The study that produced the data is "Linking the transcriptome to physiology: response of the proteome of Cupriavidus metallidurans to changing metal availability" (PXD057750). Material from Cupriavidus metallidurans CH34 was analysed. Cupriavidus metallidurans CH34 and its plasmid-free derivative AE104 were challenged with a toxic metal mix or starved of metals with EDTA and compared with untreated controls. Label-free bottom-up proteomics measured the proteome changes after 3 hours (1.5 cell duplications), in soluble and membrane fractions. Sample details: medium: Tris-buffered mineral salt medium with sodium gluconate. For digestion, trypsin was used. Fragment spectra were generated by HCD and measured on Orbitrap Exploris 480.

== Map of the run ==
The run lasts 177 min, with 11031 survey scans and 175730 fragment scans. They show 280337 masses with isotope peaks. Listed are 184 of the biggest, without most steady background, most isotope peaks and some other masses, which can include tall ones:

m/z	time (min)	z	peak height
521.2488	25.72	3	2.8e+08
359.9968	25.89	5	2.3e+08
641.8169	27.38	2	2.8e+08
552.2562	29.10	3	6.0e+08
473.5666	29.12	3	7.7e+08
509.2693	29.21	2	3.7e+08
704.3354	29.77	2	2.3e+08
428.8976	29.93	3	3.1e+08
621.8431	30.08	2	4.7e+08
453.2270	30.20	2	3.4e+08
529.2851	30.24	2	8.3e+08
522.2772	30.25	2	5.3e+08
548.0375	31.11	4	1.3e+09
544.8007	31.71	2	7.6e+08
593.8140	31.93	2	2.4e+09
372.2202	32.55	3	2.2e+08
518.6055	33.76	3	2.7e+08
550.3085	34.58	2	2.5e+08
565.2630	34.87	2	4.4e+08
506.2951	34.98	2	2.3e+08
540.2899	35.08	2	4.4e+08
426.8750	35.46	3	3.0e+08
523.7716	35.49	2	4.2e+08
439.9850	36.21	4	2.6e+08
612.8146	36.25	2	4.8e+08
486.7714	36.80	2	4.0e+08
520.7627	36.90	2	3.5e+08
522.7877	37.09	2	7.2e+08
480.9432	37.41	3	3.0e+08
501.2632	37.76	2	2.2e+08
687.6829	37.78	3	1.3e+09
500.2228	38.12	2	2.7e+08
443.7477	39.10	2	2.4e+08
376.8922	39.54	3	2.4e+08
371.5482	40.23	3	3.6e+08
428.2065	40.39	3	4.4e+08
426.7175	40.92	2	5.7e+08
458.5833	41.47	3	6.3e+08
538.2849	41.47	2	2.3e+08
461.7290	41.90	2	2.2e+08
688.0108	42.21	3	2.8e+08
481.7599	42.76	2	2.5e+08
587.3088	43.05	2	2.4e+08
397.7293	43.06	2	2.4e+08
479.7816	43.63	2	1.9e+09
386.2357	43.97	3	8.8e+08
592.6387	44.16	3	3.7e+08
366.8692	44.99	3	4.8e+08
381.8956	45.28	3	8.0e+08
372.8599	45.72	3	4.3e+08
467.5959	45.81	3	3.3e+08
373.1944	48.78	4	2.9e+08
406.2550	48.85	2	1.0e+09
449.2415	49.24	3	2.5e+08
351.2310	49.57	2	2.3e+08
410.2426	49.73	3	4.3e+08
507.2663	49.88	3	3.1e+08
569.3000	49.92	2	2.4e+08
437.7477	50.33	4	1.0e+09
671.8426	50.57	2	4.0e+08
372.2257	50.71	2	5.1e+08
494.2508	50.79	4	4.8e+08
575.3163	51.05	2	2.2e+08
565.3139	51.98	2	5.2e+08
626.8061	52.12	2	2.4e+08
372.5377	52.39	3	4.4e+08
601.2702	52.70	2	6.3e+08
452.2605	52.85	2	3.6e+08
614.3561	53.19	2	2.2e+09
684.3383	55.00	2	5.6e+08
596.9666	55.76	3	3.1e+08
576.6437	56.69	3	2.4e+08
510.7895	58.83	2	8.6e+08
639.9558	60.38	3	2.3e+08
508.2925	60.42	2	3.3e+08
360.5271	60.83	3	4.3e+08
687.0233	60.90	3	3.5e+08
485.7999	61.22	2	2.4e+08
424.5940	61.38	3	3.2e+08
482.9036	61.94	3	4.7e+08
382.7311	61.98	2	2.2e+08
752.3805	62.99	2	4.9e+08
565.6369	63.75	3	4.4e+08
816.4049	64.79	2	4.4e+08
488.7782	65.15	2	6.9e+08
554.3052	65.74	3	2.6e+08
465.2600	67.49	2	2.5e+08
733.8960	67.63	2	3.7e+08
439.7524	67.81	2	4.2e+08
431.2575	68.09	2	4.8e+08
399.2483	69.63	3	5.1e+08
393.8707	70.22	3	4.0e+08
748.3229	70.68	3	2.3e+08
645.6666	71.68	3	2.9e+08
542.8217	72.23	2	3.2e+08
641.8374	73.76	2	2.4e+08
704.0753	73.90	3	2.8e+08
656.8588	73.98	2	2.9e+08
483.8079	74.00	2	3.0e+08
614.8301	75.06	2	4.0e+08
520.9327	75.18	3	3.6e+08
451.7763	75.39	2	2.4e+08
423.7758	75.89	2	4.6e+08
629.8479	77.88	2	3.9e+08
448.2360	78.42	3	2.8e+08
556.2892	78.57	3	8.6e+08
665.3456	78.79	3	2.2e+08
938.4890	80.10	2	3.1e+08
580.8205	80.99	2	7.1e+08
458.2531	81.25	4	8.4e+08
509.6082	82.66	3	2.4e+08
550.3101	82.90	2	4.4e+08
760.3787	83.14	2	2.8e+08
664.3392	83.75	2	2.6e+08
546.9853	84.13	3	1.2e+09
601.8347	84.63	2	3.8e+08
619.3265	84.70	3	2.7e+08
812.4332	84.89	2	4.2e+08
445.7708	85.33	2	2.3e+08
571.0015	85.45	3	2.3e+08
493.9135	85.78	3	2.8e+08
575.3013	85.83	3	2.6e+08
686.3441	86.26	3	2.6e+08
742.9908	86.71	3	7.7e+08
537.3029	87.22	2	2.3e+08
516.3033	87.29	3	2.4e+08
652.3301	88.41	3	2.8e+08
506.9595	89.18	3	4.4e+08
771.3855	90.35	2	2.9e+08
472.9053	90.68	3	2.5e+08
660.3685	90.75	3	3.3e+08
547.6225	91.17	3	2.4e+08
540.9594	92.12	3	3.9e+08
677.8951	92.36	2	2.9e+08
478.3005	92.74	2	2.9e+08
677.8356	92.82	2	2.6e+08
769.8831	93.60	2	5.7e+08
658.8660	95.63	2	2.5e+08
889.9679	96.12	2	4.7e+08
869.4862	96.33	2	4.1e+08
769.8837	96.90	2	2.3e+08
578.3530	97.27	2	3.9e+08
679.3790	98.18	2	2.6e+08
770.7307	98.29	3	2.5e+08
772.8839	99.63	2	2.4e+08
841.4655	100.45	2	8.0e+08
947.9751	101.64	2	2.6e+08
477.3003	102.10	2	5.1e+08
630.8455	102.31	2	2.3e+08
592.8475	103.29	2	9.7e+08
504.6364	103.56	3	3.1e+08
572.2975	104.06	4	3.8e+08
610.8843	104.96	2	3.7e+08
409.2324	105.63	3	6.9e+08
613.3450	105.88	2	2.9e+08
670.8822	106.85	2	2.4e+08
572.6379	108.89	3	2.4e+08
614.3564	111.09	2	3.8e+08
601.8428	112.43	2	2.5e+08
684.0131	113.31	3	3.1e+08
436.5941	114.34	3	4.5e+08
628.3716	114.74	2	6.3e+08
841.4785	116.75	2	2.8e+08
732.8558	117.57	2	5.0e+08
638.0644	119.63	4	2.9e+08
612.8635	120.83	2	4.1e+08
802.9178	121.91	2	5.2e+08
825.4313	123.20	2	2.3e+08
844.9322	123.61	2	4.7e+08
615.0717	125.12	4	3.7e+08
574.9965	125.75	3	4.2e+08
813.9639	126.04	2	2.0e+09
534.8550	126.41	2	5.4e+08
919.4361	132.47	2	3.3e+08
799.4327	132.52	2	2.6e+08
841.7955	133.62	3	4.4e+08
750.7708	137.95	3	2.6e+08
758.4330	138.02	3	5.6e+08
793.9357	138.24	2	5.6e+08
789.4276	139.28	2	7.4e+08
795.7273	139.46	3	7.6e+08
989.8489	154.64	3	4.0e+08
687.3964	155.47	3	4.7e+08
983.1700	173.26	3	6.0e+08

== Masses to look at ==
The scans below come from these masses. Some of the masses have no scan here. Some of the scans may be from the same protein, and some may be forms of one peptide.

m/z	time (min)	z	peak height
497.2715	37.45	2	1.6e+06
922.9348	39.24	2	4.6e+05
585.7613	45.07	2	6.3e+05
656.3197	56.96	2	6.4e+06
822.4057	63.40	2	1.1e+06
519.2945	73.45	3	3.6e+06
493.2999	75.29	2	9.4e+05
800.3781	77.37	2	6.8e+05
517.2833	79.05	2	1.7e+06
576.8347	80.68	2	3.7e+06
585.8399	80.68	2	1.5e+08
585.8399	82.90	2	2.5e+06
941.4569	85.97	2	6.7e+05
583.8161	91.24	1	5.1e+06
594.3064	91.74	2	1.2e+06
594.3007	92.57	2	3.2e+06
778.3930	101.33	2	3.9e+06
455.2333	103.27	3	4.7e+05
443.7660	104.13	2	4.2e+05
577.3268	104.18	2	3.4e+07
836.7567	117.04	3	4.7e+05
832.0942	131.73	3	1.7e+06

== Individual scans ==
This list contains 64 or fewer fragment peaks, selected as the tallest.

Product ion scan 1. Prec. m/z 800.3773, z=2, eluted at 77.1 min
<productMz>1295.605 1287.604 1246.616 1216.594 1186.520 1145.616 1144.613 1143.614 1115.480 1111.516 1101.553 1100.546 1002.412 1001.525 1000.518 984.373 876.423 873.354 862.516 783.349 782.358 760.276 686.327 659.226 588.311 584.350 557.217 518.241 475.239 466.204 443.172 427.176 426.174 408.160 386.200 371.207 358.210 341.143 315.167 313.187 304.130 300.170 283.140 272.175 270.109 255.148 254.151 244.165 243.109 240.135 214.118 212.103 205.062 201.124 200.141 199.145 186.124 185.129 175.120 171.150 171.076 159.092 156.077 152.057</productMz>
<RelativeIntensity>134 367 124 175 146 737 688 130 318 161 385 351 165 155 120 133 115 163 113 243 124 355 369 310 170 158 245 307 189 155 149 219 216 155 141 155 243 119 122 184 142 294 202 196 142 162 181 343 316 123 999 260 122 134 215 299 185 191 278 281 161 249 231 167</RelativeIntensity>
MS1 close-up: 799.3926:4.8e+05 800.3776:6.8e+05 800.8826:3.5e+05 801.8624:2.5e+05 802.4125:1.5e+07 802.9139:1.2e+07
Match: VNVTALELTGDEDSH (0.99)
Fragment annotation: {"156.077": "y1", "243.109": "y2", "659.226": "y6", "760.276": "y7", "873.354": "y8", "1115.480": "y10", "1186.520": "y11", "214.118": "b2", "313.187": "b3", "186.124": "a2", "315.167": "internal NVT"}

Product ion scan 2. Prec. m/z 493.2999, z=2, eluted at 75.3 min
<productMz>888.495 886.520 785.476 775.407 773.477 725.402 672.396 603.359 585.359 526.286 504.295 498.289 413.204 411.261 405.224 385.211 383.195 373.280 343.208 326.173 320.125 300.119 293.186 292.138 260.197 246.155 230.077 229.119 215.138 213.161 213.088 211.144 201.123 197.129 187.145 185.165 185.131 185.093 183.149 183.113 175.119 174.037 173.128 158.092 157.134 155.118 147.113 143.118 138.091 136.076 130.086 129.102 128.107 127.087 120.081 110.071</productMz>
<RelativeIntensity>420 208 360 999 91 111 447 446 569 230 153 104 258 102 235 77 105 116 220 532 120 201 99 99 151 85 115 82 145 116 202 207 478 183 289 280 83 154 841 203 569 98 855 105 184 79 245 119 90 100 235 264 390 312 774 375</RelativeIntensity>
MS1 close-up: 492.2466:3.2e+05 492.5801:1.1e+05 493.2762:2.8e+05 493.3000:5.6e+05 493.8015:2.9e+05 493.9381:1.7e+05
Match: VTLSPDLIK (0.99)
Fragment annotation: {"147.113": "y1", "260.197": "y2", "373.280": "y3", "585.359": "y5", "293.186": "y5^2", "672.396": "y6", "785.476": "y7", "886.520": "y8", "201.123": "b2", "498.289": "b5", "129.102": "y1-H2O", "130.086": "y1-NH3", "183.113": "b2-H2O", "173.128": "a2", "300.119": "internal SPD", "326.173": "internal PDL", "413.204": "internal LSPD"}

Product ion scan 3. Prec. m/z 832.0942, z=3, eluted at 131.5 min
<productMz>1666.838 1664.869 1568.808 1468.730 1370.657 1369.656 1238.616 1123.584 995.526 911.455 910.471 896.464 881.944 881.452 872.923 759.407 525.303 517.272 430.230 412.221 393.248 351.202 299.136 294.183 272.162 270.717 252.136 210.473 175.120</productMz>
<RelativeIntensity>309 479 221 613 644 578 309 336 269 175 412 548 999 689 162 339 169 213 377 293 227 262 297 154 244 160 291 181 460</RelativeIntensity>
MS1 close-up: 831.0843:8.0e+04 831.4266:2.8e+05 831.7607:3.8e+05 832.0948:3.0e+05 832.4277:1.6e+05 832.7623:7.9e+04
Match: SALSALMGPPVVMDQVHEINIDR picked at isotope +2 (0.99)
Fragment annotation: {"175.120": "y1", "517.272": "y4", "759.407": "y6", "896.464": "y7", "995.526": "y8", "1123.584": "y9", "1238.616": "y10", "1369.656": "y11", "1468.730": "y12", "1664.869": "y14", "881.452": "y15^2", "272.162": "b3", "430.230": "b5", "412.221": "b5-H2O", "525.303": "b6-H2O", "252.136": "internal GPP", "294.183": "internal PPV", "351.202": "internal GPPV", "393.248": "internal PPVV", "1370.657": "y11 13C"}

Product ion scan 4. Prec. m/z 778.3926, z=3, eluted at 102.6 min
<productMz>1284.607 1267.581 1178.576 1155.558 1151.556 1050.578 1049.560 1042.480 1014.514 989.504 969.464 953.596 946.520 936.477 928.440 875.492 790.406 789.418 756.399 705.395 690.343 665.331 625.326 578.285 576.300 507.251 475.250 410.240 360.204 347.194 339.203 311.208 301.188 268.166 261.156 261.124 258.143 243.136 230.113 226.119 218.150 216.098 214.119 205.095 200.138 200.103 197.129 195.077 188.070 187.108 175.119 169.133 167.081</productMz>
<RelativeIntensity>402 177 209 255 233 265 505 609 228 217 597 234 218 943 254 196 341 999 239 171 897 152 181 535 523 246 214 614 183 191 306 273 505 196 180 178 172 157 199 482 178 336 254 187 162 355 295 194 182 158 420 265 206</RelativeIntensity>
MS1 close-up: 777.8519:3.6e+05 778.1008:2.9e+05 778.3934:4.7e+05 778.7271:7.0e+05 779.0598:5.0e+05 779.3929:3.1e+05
Match: PGAIASQTSDNLELFVNTGAAEK (0.99)
Fragment annotation: {"347.194": "y3", "475.250": "y5", "576.300": "y6", "690.343": "y7", "789.418": "y8", "936.477": "y9", "1049.560": "y10", "226.119": "b3", "339.203": "b4", "410.240": "b5", "625.326": "b7", "928.440": "b10", "1042.480": "b11", "1155.558": "b12", "1284.607": "b13", "258.143": "y2-H2O", "1267.581": "b13-NH3", "311.208": "a4", "200.103": "internal GAA", "214.119": "internal VN", "216.098": "internal SQ", "230.113": "internal QT", "243.136": "internal LE"}

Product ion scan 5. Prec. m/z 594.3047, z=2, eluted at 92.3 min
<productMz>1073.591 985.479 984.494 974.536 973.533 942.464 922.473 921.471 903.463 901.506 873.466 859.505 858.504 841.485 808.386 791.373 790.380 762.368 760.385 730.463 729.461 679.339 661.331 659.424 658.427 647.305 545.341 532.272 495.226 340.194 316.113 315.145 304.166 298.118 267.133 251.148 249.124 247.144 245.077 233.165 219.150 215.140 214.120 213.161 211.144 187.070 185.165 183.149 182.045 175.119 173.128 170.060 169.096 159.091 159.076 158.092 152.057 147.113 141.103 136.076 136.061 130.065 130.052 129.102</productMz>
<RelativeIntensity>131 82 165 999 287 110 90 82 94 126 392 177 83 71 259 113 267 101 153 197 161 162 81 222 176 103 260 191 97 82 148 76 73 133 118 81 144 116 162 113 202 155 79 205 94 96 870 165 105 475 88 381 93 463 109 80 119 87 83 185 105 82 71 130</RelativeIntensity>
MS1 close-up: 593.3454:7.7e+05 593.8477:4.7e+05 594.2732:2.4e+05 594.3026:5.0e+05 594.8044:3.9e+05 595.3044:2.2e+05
Match: WQLLDVEER (0.99)
Fragment annotation: {"175.119": "y1", "532.272": "y4", "647.305": "y5", "760.385": "y6", "873.466": "y7", "315.145": "b2", "158.092": "y1-NH3", "984.494": "y8-NH3", "298.118": "b2-NH3", "159.091": "imm. W"}
Another precursor seems to contribute: LVDEALGLSLR (2+), giving b2 213.161, y5 545.341, y6 658.427, y7 729.461, y8 858.504, y9 973.533

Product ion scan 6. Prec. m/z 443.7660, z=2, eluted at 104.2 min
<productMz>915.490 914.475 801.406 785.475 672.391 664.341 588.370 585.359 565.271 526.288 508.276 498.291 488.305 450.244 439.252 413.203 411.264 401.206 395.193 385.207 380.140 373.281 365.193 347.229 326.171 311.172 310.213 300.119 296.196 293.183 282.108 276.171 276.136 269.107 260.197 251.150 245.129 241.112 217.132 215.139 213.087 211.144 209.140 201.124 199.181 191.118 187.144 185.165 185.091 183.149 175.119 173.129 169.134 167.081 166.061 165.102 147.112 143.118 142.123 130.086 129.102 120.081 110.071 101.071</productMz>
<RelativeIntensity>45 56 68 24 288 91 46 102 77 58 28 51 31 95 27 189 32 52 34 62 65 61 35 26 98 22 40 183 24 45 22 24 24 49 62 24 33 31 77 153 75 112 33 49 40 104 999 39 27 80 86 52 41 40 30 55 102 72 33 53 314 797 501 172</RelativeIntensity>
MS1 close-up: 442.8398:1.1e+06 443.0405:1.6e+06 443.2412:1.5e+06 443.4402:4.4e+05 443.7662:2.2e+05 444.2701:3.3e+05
Compared with scan 2, the neutral mass is about 99.07 Da lighter. The peaks in common include that scan's y1, y2, y3, y5, y5^2, y6 and y7.
Match: TLSPDLIK (0.99)
Fragment annotation: {"147.112": "y1", "260.197": "y2", "373.281": "y3", "488.305": "y4", "585.359": "y5", "293.183": "y5^2", "672.391": "y6", "785.475": "y7", "215.139": "b2", "129.102": "y1-H2O", "130.086": "y1-NH3", "187.144": "a2", "282.108": "internal SPD-H2O", "300.119": "internal SPD", "326.171": "internal PDL", "413.203": "internal LSPD", "439.252": "internal PDLI"}

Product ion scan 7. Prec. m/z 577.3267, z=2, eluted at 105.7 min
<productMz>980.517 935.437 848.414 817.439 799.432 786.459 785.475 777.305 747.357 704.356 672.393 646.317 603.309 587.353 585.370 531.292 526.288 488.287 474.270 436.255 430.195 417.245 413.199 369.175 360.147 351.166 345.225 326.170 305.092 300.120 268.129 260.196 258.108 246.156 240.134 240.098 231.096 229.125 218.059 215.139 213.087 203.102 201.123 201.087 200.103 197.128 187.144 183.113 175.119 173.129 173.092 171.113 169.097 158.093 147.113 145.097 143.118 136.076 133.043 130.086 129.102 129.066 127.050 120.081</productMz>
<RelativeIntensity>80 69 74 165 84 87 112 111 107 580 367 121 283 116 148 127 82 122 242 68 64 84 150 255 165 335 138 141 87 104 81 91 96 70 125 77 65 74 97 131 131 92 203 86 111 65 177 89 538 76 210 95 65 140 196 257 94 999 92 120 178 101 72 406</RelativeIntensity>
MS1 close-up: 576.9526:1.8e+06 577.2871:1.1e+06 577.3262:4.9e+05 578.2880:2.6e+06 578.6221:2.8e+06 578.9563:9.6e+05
Relative to scan 2, the neutral mass is about 168.05 Da heavier. The peaks in common include scan 2's y1, y2, y6 and y7. Moved by the same mass: scan 2's b2 to 369.175 (b4 here).
Match: [Gln->pyro-Glu]-QGVTLSPDLIK (0.99)
Fragment annotation: {"147.113": "y1", "260.196": "y2", "672.393": "y6", "785.475": "y7", "268.129": "b3", "369.175": "b4", "129.102": "y1-H2O", "130.086": "y1-NH3", "351.166": "b4-H2O", "240.134": "a3"}
Another precursor seems to contribute: TAEQFTAYLTEEVAR (3+), giving b2 173.092, y1 175.119, y2 246.156, y3 345.225, b4 430.195, y4 474.270, y5 603.309, y6 704.356, y7 817.439

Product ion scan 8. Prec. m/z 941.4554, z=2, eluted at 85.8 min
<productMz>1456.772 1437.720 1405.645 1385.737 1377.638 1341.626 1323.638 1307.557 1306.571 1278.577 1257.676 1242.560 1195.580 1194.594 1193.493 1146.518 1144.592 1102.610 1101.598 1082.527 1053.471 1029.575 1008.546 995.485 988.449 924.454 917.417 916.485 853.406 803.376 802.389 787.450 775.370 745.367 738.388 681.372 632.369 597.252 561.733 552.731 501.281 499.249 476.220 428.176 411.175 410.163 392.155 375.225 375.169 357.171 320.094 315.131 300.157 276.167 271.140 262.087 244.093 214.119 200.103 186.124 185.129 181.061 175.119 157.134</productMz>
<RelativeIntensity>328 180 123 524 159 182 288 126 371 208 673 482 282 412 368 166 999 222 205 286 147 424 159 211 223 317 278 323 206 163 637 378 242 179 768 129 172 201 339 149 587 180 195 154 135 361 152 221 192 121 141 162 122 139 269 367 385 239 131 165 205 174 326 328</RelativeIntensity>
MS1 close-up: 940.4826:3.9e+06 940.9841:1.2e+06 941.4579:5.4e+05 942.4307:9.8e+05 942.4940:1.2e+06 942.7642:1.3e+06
Match: ENTTLEGETFQSAVDLK (0.90)
Fragment annotation: {"375.225": "y3", "632.369": "y6", "1008.546": "y9", "1194.594": "y11", "1323.638": "y12", "244.093": "b2", "428.176": "b4-H2O"}

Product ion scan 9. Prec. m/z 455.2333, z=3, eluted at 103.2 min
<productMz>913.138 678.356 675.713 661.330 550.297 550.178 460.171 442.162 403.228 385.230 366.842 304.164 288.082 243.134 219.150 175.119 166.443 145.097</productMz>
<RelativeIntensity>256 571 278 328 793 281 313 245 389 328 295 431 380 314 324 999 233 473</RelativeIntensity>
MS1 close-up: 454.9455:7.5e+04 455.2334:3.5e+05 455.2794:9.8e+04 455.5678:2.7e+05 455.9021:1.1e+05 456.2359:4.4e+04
Match: TADGDLLQFVER (0.99)
Fragment annotation: {"175.119": "y1", "304.164": "y2", "403.228": "y3", "550.297": "y4", "678.356": "y5", "460.171": "b5", "661.330": "y5-NH3", "442.162": "b5-H2O", "145.097": "a2", "288.082": "internal DGD"}

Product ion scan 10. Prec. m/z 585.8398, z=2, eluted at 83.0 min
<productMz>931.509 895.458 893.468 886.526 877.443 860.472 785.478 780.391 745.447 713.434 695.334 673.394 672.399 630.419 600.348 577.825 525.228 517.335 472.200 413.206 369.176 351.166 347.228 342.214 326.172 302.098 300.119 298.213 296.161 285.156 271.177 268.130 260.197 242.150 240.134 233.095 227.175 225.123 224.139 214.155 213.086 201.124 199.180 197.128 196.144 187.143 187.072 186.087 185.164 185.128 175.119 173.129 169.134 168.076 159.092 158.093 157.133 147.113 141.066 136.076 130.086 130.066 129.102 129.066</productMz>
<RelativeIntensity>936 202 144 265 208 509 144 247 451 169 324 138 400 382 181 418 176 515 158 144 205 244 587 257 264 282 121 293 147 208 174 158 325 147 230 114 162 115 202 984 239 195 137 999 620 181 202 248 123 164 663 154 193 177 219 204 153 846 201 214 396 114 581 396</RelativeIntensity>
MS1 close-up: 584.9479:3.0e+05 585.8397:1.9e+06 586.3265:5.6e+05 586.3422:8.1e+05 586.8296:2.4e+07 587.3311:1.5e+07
Relative to scan 7, this peptide measures about 17.03 Da heavier. Recurring here: that scan's y1, y2, y6 and y7. Shifted by that mass: scan 7's b3 to 285.156.
Match: QGVTLSPDLIK (0.99)
Fragment annotation: {"147.113": "y1", "260.197": "y2", "672.399": "y6", "785.478": "y7", "886.526": "y8", "186.087": "b2", "285.156": "b3", "129.102": "y1-H2O", "130.086": "y1-NH3", "168.076": "b2-H2O", "268.130": "b3-NH3", "369.176": "b4-NH3", "780.391": "b8-H2O", "893.468": "b9-H2O", "158.093": "a2", "300.119": "internal SPD", "326.172": "internal PDL", "413.206": "internal LSPD"}
Another precursor seems to contribute: QIADDLGISIK (2+), giving b2 242.150, y3 347.228, y5 517.335, y6 630.419, y7 745.447, y8 860.472, y9 931.509

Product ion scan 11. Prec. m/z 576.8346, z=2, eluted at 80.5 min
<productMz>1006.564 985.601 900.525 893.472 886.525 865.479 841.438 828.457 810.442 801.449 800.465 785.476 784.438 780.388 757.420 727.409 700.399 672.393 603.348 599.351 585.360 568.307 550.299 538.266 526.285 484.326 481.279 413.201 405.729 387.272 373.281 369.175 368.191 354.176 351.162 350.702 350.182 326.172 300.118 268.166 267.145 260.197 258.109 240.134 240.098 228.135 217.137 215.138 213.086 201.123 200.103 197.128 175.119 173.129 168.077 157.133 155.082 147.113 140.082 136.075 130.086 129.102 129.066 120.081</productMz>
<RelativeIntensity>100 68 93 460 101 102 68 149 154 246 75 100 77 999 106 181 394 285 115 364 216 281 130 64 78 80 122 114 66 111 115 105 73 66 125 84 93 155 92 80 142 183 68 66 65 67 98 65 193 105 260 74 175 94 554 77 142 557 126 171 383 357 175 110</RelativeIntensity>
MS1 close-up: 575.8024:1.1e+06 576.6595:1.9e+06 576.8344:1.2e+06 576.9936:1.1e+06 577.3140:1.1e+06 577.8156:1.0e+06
Match: no peptide assigned

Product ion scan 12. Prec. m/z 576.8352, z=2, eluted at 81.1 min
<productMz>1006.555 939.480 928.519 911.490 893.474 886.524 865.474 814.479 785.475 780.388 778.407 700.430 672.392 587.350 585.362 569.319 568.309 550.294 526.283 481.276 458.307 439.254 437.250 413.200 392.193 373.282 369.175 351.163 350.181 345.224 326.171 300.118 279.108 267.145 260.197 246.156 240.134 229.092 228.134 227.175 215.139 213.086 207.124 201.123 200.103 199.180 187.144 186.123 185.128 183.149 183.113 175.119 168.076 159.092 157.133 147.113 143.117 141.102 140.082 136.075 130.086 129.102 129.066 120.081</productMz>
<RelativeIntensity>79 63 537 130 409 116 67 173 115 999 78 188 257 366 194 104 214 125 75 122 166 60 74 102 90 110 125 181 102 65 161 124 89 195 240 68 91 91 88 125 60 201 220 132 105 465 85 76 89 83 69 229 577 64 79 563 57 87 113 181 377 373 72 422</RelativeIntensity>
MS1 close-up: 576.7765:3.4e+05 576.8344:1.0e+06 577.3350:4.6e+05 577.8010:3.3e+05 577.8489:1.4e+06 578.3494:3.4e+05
Match: no peptide assigned

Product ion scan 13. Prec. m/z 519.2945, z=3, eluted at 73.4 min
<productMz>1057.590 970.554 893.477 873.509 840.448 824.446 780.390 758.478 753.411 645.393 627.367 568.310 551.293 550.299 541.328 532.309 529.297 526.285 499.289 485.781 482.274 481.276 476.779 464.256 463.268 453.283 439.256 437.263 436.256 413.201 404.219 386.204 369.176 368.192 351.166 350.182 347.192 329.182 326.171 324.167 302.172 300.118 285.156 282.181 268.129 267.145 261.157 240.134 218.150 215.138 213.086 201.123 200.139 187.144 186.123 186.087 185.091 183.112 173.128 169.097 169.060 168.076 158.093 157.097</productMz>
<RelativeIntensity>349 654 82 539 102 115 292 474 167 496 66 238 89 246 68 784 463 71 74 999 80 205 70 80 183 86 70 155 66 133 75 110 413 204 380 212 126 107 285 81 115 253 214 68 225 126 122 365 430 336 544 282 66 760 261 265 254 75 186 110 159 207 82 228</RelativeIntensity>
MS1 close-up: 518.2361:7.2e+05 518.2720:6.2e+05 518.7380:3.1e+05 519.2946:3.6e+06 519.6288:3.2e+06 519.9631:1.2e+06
Compared with scan 10, the neutral mass is about 385.20 Da heavier. Shared peaks include that scan's b2 and b3. Moved by the same mass: scan 10's y1 to 532.309 (y4 here), y2 to 645.393 (y5 here), y6 to 1057.590 (y9 here).
Match: QGVTLSPDLIK[Carbamidomethyl]EAK (0.75); something else (0.25)
Fragment annotation: {"218.150": "y2", "347.192": "y3", "532.309": "y4", "645.393": "y5", "758.478": "y6", "873.509": "y7", "970.554": "y8", "485.781": "y8^2", "1057.590": "y9", "529.297": "y9^2", "186.087": "b2", "285.156": "b3", "386.204": "b4", "499.289": "b5", "200.139": "y2-H2O", "201.123": "y2-NH3", "329.182": "y3-H2O", "476.779": "y8-H2O^2", "168.076": "b2-H2O", "169.060": "b2-NH3", "267.145": "b3-H2O", "268.129": "b3-NH3", "368.192": "b4-H2O", "369.176": "b4-NH3", "481.276": "b5-H2O", "568.310": "b6-H2O", "780.390": "b8-H2O", "893.477": "b9-H2O", "158.093": "a2", "157.097": "internal GV", "185.091": "internal SP", "187.144": "internal TL-CO", "213.086": "internal PD", "215.138": "internal TL", "300.118": "internal SPD", "302.172": "internal TLS", "326.171": "internal PDL", "413.201": "internal LSPD", "439.256": "internal PDLI", "753.411": "internal PDLIK[Carbamidomethyl]E"}

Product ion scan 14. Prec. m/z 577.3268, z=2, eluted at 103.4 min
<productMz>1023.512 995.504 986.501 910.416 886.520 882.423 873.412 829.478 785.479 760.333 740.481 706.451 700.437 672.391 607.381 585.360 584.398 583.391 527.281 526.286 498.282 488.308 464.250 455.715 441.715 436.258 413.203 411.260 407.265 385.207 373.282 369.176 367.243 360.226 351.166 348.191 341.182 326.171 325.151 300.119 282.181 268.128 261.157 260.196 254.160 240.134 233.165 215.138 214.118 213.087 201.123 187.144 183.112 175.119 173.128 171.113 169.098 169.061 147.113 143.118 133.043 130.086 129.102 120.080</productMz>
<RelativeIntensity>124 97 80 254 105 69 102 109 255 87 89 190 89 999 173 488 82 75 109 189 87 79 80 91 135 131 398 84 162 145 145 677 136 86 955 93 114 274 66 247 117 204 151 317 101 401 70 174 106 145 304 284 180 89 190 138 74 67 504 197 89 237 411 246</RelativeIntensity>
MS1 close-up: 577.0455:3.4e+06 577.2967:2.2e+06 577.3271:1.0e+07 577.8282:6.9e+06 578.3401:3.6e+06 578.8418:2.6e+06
Same precursor as scan 7, but 2 min earlier. Recurring here: scan 7's b3, b4, y1, y2, y6 and y7.
Match: [Gln->pyro-Glu]-QGVTLSPDLIK (0.99)
Fragment annotation: {"147.113": "y1", "260.196": "y2", "373.282": "y3", "488.308": "y4", "585.360": "y5", "672.391": "y6", "785.479": "y7", "886.520": "y8", "169.061": "b2", "268.128": "b3", "369.176": "b4", "129.102": "y1-H2O", "130.086": "y1-NH3", "351.166": "b4-H2O", "464.250": "b5-H2O", "240.134": "a3", "341.182": "a4", "173.128": "internal VT-CO", "183.112": "internal VT-H2O", "187.144": "internal TL-CO", "201.123": "internal VT", "213.087": "internal PD", "215.138": "internal TL", "300.119": "internal SPD", "326.171": "internal PDL", "413.203": "internal LSPD"}

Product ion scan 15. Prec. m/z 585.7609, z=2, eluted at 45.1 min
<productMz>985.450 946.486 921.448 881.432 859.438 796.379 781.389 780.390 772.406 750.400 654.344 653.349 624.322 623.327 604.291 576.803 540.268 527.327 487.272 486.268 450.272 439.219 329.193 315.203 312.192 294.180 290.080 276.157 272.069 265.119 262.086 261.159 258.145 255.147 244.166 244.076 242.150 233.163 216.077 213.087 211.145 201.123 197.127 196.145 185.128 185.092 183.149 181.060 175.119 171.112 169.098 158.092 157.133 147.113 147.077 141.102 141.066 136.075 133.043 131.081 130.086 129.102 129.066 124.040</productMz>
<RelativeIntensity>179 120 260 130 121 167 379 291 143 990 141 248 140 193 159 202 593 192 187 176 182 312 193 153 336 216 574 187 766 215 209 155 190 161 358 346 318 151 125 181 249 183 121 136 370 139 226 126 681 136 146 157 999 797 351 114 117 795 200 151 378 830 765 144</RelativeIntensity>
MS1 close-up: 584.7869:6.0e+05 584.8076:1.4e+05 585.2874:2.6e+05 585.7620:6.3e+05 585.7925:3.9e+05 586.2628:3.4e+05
Match: EC[Carbamidomethyl]MPITYEK (0.99)
Fragment annotation: {"147.113": "y1", "276.157": "y2", "439.219": "y3", "540.268": "y4", "653.349": "y5", "750.400": "y6", "881.432": "y7", "290.080": "b2", "129.102": "y1-H2O", "130.086": "y1-NH3", "258.145": "y2-H2O", "272.069": "b2-H2O", "262.086": "a2", "294.180": "internal PIT-H2O", "312.192": "internal PIT", "133.043": "imm. C(cam)", "136.075": "imm. Y"}

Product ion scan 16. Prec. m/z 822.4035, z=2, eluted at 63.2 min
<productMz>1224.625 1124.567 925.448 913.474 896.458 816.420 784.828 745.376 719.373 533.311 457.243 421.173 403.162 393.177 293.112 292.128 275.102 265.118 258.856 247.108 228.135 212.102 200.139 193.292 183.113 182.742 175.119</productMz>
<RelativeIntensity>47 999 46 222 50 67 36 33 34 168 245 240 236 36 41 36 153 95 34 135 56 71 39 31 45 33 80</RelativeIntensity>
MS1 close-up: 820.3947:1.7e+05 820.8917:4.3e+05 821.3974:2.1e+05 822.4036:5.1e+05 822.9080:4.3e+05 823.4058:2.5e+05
Match: EYQVPNPPADASSIR (0.99)
Fragment annotation: {"175.119": "y1", "533.311": "y5", "719.373": "y7", "816.420": "y8", "913.474": "y9", "457.243": "y9^2", "1124.567": "y11", "293.112": "b2", "421.173": "b3", "925.448": "b8", "896.458": "y9-NH3", "275.102": "b2-H2O", "403.162": "b3-H2O", "265.118": "a2", "393.177": "a3", "200.139": "internal QV-CO", "212.102": "internal PN", "228.135": "internal QV", "292.128": "internal YQ"}

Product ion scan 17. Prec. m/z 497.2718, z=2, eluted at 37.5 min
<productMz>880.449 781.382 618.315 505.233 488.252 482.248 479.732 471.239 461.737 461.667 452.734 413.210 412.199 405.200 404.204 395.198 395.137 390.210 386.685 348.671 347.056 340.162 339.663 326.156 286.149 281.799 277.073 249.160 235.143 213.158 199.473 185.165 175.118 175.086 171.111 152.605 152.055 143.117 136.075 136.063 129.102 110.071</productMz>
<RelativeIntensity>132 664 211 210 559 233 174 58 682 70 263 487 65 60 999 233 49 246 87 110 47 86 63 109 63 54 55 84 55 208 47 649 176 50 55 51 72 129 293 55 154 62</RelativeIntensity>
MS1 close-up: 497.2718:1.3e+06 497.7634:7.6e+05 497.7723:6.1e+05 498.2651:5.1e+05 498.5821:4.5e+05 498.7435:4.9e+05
Match: IVYIDSQR (0.99)
Fragment annotation: {"175.118": "y1", "390.210": "y3", "505.233": "y4", "618.315": "y5", "781.382": "y6", "880.449": "y7", "213.158": "b2", "286.149": "y2-NH3", "185.165": "a2", "136.075": "imm. Y"}

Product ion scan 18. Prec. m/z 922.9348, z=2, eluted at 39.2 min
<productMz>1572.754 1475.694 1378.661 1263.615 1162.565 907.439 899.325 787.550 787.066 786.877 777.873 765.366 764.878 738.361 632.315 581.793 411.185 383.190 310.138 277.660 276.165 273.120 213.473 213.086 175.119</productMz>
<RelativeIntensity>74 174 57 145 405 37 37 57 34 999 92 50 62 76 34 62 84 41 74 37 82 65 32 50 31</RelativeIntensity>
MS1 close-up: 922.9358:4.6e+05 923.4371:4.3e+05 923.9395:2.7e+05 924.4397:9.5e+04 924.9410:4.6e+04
Match: SGQPPDTPSANTSLSETR (0.90)
Fragment annotation: {"175.119": "y1", "276.165": "y2", "907.439": "y8", "1162.565": "y11", "581.793": "y11^2", "1263.615": "y12", "632.315": "y12^2", "1378.661": "y13", "1475.694": "y14", "738.361": "y14^2", "1572.754": "y15", "786.877": "y15^2", "273.120": "b3", "777.873": "y15-H2O^2", "213.086": "internal PD", "310.138": "internal PPD", "411.185": "internal PPDT"}

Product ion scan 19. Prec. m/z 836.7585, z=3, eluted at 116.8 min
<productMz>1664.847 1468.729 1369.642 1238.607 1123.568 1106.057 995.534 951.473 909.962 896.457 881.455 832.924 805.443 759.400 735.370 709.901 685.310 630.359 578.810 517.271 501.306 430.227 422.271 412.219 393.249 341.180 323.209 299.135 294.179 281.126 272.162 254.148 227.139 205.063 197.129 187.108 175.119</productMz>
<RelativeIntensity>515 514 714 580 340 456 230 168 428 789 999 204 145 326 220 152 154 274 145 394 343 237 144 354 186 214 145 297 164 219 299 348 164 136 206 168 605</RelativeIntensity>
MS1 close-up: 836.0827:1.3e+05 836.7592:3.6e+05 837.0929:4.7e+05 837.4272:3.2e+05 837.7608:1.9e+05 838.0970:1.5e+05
Match: SALSALM[Oxidation]GPPVVMDQVHEINIDR (0.99)
Fragment annotation: {"175.119": "y1", "517.271": "y4", "630.359": "y5", "759.400": "y6", "896.457": "y7", "995.534": "y8", "1123.568": "y9", "1238.607": "y10", "1369.642": "y11", "1468.729": "y12", "1664.847": "y14", "832.924": "y14^2", "881.455": "y15^2", "909.962": "y16^2", "272.162": "b3", "430.227": "b5", "254.148": "b3-H2O", "341.180": "b4-H2O", "412.219": "b5-H2O", "197.129": "internal PV", "205.063": "internal M[Oxidation]G", "294.179": "internal PPV", "393.249": "internal PPVV"}

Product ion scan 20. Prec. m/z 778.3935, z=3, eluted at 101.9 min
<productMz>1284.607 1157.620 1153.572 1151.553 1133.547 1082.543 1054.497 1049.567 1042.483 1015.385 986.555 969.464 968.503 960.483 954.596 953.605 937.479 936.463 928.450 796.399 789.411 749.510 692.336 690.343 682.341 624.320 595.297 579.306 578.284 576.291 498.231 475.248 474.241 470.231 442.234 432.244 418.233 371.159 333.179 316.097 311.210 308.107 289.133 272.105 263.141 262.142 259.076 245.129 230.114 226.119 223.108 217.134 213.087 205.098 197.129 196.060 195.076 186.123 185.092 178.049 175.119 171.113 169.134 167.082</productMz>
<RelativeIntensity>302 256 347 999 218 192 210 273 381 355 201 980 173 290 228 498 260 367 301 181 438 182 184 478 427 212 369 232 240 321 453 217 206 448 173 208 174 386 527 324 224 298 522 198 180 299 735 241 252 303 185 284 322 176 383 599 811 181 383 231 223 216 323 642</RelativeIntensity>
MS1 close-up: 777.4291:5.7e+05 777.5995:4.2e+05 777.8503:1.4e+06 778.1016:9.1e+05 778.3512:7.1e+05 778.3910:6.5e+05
The same precursor as scan 4. The peaks in common include that scan's b11, b13, y5, y6, y7, y8, y9 and y10.
Match: PGAIASQTSDNLELFVNTGAAEK (0.90)
Fragment annotation: {"418.233": "y4", "475.248": "y5", "576.291": "y6", "690.343": "y7", "789.411": "y8", "936.463": "y9", "1049.567": "y10", "226.119": "b3", "928.450": "b10", "1042.483": "b11", "1284.607": "b13", "796.399": "b9-NH3"}

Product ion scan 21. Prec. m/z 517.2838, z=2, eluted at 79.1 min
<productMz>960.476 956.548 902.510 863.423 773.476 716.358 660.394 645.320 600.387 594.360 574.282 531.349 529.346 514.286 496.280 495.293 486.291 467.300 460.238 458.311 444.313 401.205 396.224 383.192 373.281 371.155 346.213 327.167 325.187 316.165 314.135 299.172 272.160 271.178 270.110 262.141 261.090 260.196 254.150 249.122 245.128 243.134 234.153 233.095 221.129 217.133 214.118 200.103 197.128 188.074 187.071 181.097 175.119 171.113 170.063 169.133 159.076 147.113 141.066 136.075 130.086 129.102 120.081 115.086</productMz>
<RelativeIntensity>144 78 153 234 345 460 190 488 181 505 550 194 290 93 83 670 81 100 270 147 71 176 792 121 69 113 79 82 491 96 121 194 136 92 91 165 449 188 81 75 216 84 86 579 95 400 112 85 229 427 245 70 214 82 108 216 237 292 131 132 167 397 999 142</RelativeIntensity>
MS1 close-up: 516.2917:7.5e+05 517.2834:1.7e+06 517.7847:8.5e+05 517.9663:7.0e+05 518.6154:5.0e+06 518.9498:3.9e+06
Match: MELESALLK (0.99)
Fragment annotation: {"147.113": "y1", "260.196": "y2", "373.281": "y3", "444.313": "y4", "531.349": "y5", "660.394": "y6", "773.476": "y7", "902.510": "y8", "261.090": "b2", "129.102": "y1-H2O", "130.086": "y1-NH3", "233.095": "a2"}

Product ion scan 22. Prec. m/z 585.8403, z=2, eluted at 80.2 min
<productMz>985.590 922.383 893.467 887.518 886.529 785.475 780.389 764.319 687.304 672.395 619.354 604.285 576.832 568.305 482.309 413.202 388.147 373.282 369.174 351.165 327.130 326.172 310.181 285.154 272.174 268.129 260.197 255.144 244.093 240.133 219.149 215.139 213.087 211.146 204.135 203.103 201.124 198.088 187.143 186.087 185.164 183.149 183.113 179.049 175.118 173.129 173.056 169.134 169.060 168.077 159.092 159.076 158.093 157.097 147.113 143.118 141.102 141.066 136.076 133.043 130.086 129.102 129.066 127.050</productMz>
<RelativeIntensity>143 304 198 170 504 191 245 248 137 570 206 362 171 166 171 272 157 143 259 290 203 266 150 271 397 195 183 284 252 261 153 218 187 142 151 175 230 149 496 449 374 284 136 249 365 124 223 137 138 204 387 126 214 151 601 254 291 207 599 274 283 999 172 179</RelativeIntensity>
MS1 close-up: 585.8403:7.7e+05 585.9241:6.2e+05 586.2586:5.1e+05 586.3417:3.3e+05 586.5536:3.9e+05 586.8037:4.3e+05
The same precursor as scan 10, but 3 min earlier. Shared peaks include that scan's b2, b3, y1, y2, y6, y7 and y8.
Match: QGVTLSPDLIK (0.99)
Fragment annotation: {"147.113": "y1", "260.197": "y2", "373.282": "y3", "672.395": "y6", "785.475": "y7", "886.529": "y8", "985.590": "y9", "186.087": "b2", "285.154": "b3", "129.102": "y1-H2O", "130.086": "y1-NH3", "168.077": "b2-H2O", "169.060": "b2-NH3", "268.129": "b3-NH3", "369.174": "b4-NH3", "568.305": "b6-H2O", "780.389": "b8-H2O", "893.467": "b9-H2O", "158.093": "a2", "576.832": "parent-H2O^2", "326.172": "internal PDL", "413.202": "internal LSPD"}

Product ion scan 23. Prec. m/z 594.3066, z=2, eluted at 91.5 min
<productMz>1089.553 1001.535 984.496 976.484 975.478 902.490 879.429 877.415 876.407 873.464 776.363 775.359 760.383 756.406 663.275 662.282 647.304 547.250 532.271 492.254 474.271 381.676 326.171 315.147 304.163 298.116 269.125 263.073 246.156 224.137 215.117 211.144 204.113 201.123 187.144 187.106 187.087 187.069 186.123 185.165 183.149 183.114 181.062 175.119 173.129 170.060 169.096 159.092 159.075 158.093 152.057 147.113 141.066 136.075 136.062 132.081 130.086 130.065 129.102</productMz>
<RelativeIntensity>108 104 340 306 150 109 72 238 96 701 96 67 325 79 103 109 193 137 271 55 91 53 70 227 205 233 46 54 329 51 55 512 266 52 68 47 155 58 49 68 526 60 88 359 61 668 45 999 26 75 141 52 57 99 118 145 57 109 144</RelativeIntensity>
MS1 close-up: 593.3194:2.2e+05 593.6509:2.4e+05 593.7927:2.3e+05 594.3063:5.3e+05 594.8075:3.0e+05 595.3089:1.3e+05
The same precursor as scan 5. Shared peaks include scan 5's b2, y1, y4, y5, y6 and y7.
Match: WQLLDVEER (0.99)
Fragment annotation: {"175.119": "y1", "304.163": "y2", "532.271": "y4", "647.304": "y5", "760.383": "y6", "873.464": "y7", "1001.535": "y8", "315.147": "b2", "158.093": "y1-NH3", "984.496": "y8-NH3", "492.254": "y8-H2O^2", "298.116": "b2-NH3", "159.092": "imm. W"}

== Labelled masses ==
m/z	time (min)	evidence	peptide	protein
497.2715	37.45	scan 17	IVYIDSQR	Heat shock protein (HslJ-like) (Q1LJU0)
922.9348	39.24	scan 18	SGQPPDTPSANTSLSETR	Heat shock protein (HslJ-like) (Q1LJU0)
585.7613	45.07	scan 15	EC[Carbamidomethyl]MPITYEK	DUF3108 domain-containing protein (Q1LEH8)
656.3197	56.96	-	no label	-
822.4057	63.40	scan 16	EYQVPNPPADASSIR	Heat shock protein (HslJ-like) (Q1LJU0)
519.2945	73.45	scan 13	QGVTLSPDLIK[Carbamidomethyl]EAK (uncertain)	ABC transporter, periplasmic substrate-binding protein (Q1LP29), if the peptide is right
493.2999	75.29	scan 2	VTLSPDLIK	ABC transporter, periplasmic substrate-binding protein (Q1LP29)
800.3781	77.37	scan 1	VNVTALELTGDEDSH	DUF3108 domain-containing protein (Q1LEH8)
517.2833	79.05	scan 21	MELESALLK	Heat shock protein (HslJ-like) (Q1LJU0)
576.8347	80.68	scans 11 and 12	no label	-
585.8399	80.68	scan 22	QGVTLSPDLIK	ABC transporter, periplasmic substrate-binding protein (Q1LP29)
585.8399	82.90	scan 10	QGVTLSPDLIK	ABC transporter, periplasmic substrate-binding protein (Q1LP29)
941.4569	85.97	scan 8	ENTTLEGETFQSAVDLK	DUF3108 domain-containing protein (Q1LEH8)
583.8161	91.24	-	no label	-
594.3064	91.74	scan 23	WQLLDVEER	Heat shock protein (HslJ-like) (Q1LJU0)
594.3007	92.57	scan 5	WQLLDVEER	Heat shock protein (HslJ-like) (Q1LJU0)
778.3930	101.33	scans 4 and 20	PGAIASQTSDNLELFVNTGAAEK	ABC transporter, periplasmic substrate-binding protein (Q1LP29)
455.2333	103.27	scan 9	TADGDLLQFVER	Heat shock protein (HslJ-like) (Q1LJU0)
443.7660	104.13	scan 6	TLSPDLIK	ABC transporter, periplasmic substrate-binding protein (Q1LP29)
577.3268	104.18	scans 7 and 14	[Gln->pyro-Glu]-QGVTLSPDLIK	ABC transporter, periplasmic substrate-binding protein (Q1LP29)
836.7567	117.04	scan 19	SALSALM[Oxidation]GPPVVMDQVHEINIDR	DUF3108 domain-containing protein (Q1LEH8)
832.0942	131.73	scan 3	SALSALMGPPVVMDQVHEINIDR picked at isotope +2	DUF3108 domain-containing protein (Q1LEH8)

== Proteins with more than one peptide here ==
- Scans 1, 3, 8, 15 and 19: 4 peptides of DUF3108 domain-containing protein (Rmet_4586, Q1LEH8). These scans cover residues 93-115, 159-175, 216-224 and 272-286 of its 286 residues.
- Scans 2, 4, 6, 7, 10, 14, 20 and 22: 4 peptides of ABC transporter, periplasmic substrate-binding protein (Rmet_1211, Q1LP29). These scans cover residues 283-316 of its 323 residues. Scan 13 may belong here too.
- Scans 5, 9, 16, 17, 18, 21 and 23: 6 peptides of Heat shock protein (HslJ-like) (Rmet_2713, Q1LJU0). These scans cover residues 25-42, 125-133, 159-170, 189-196 and 242-265 of its 269 residues.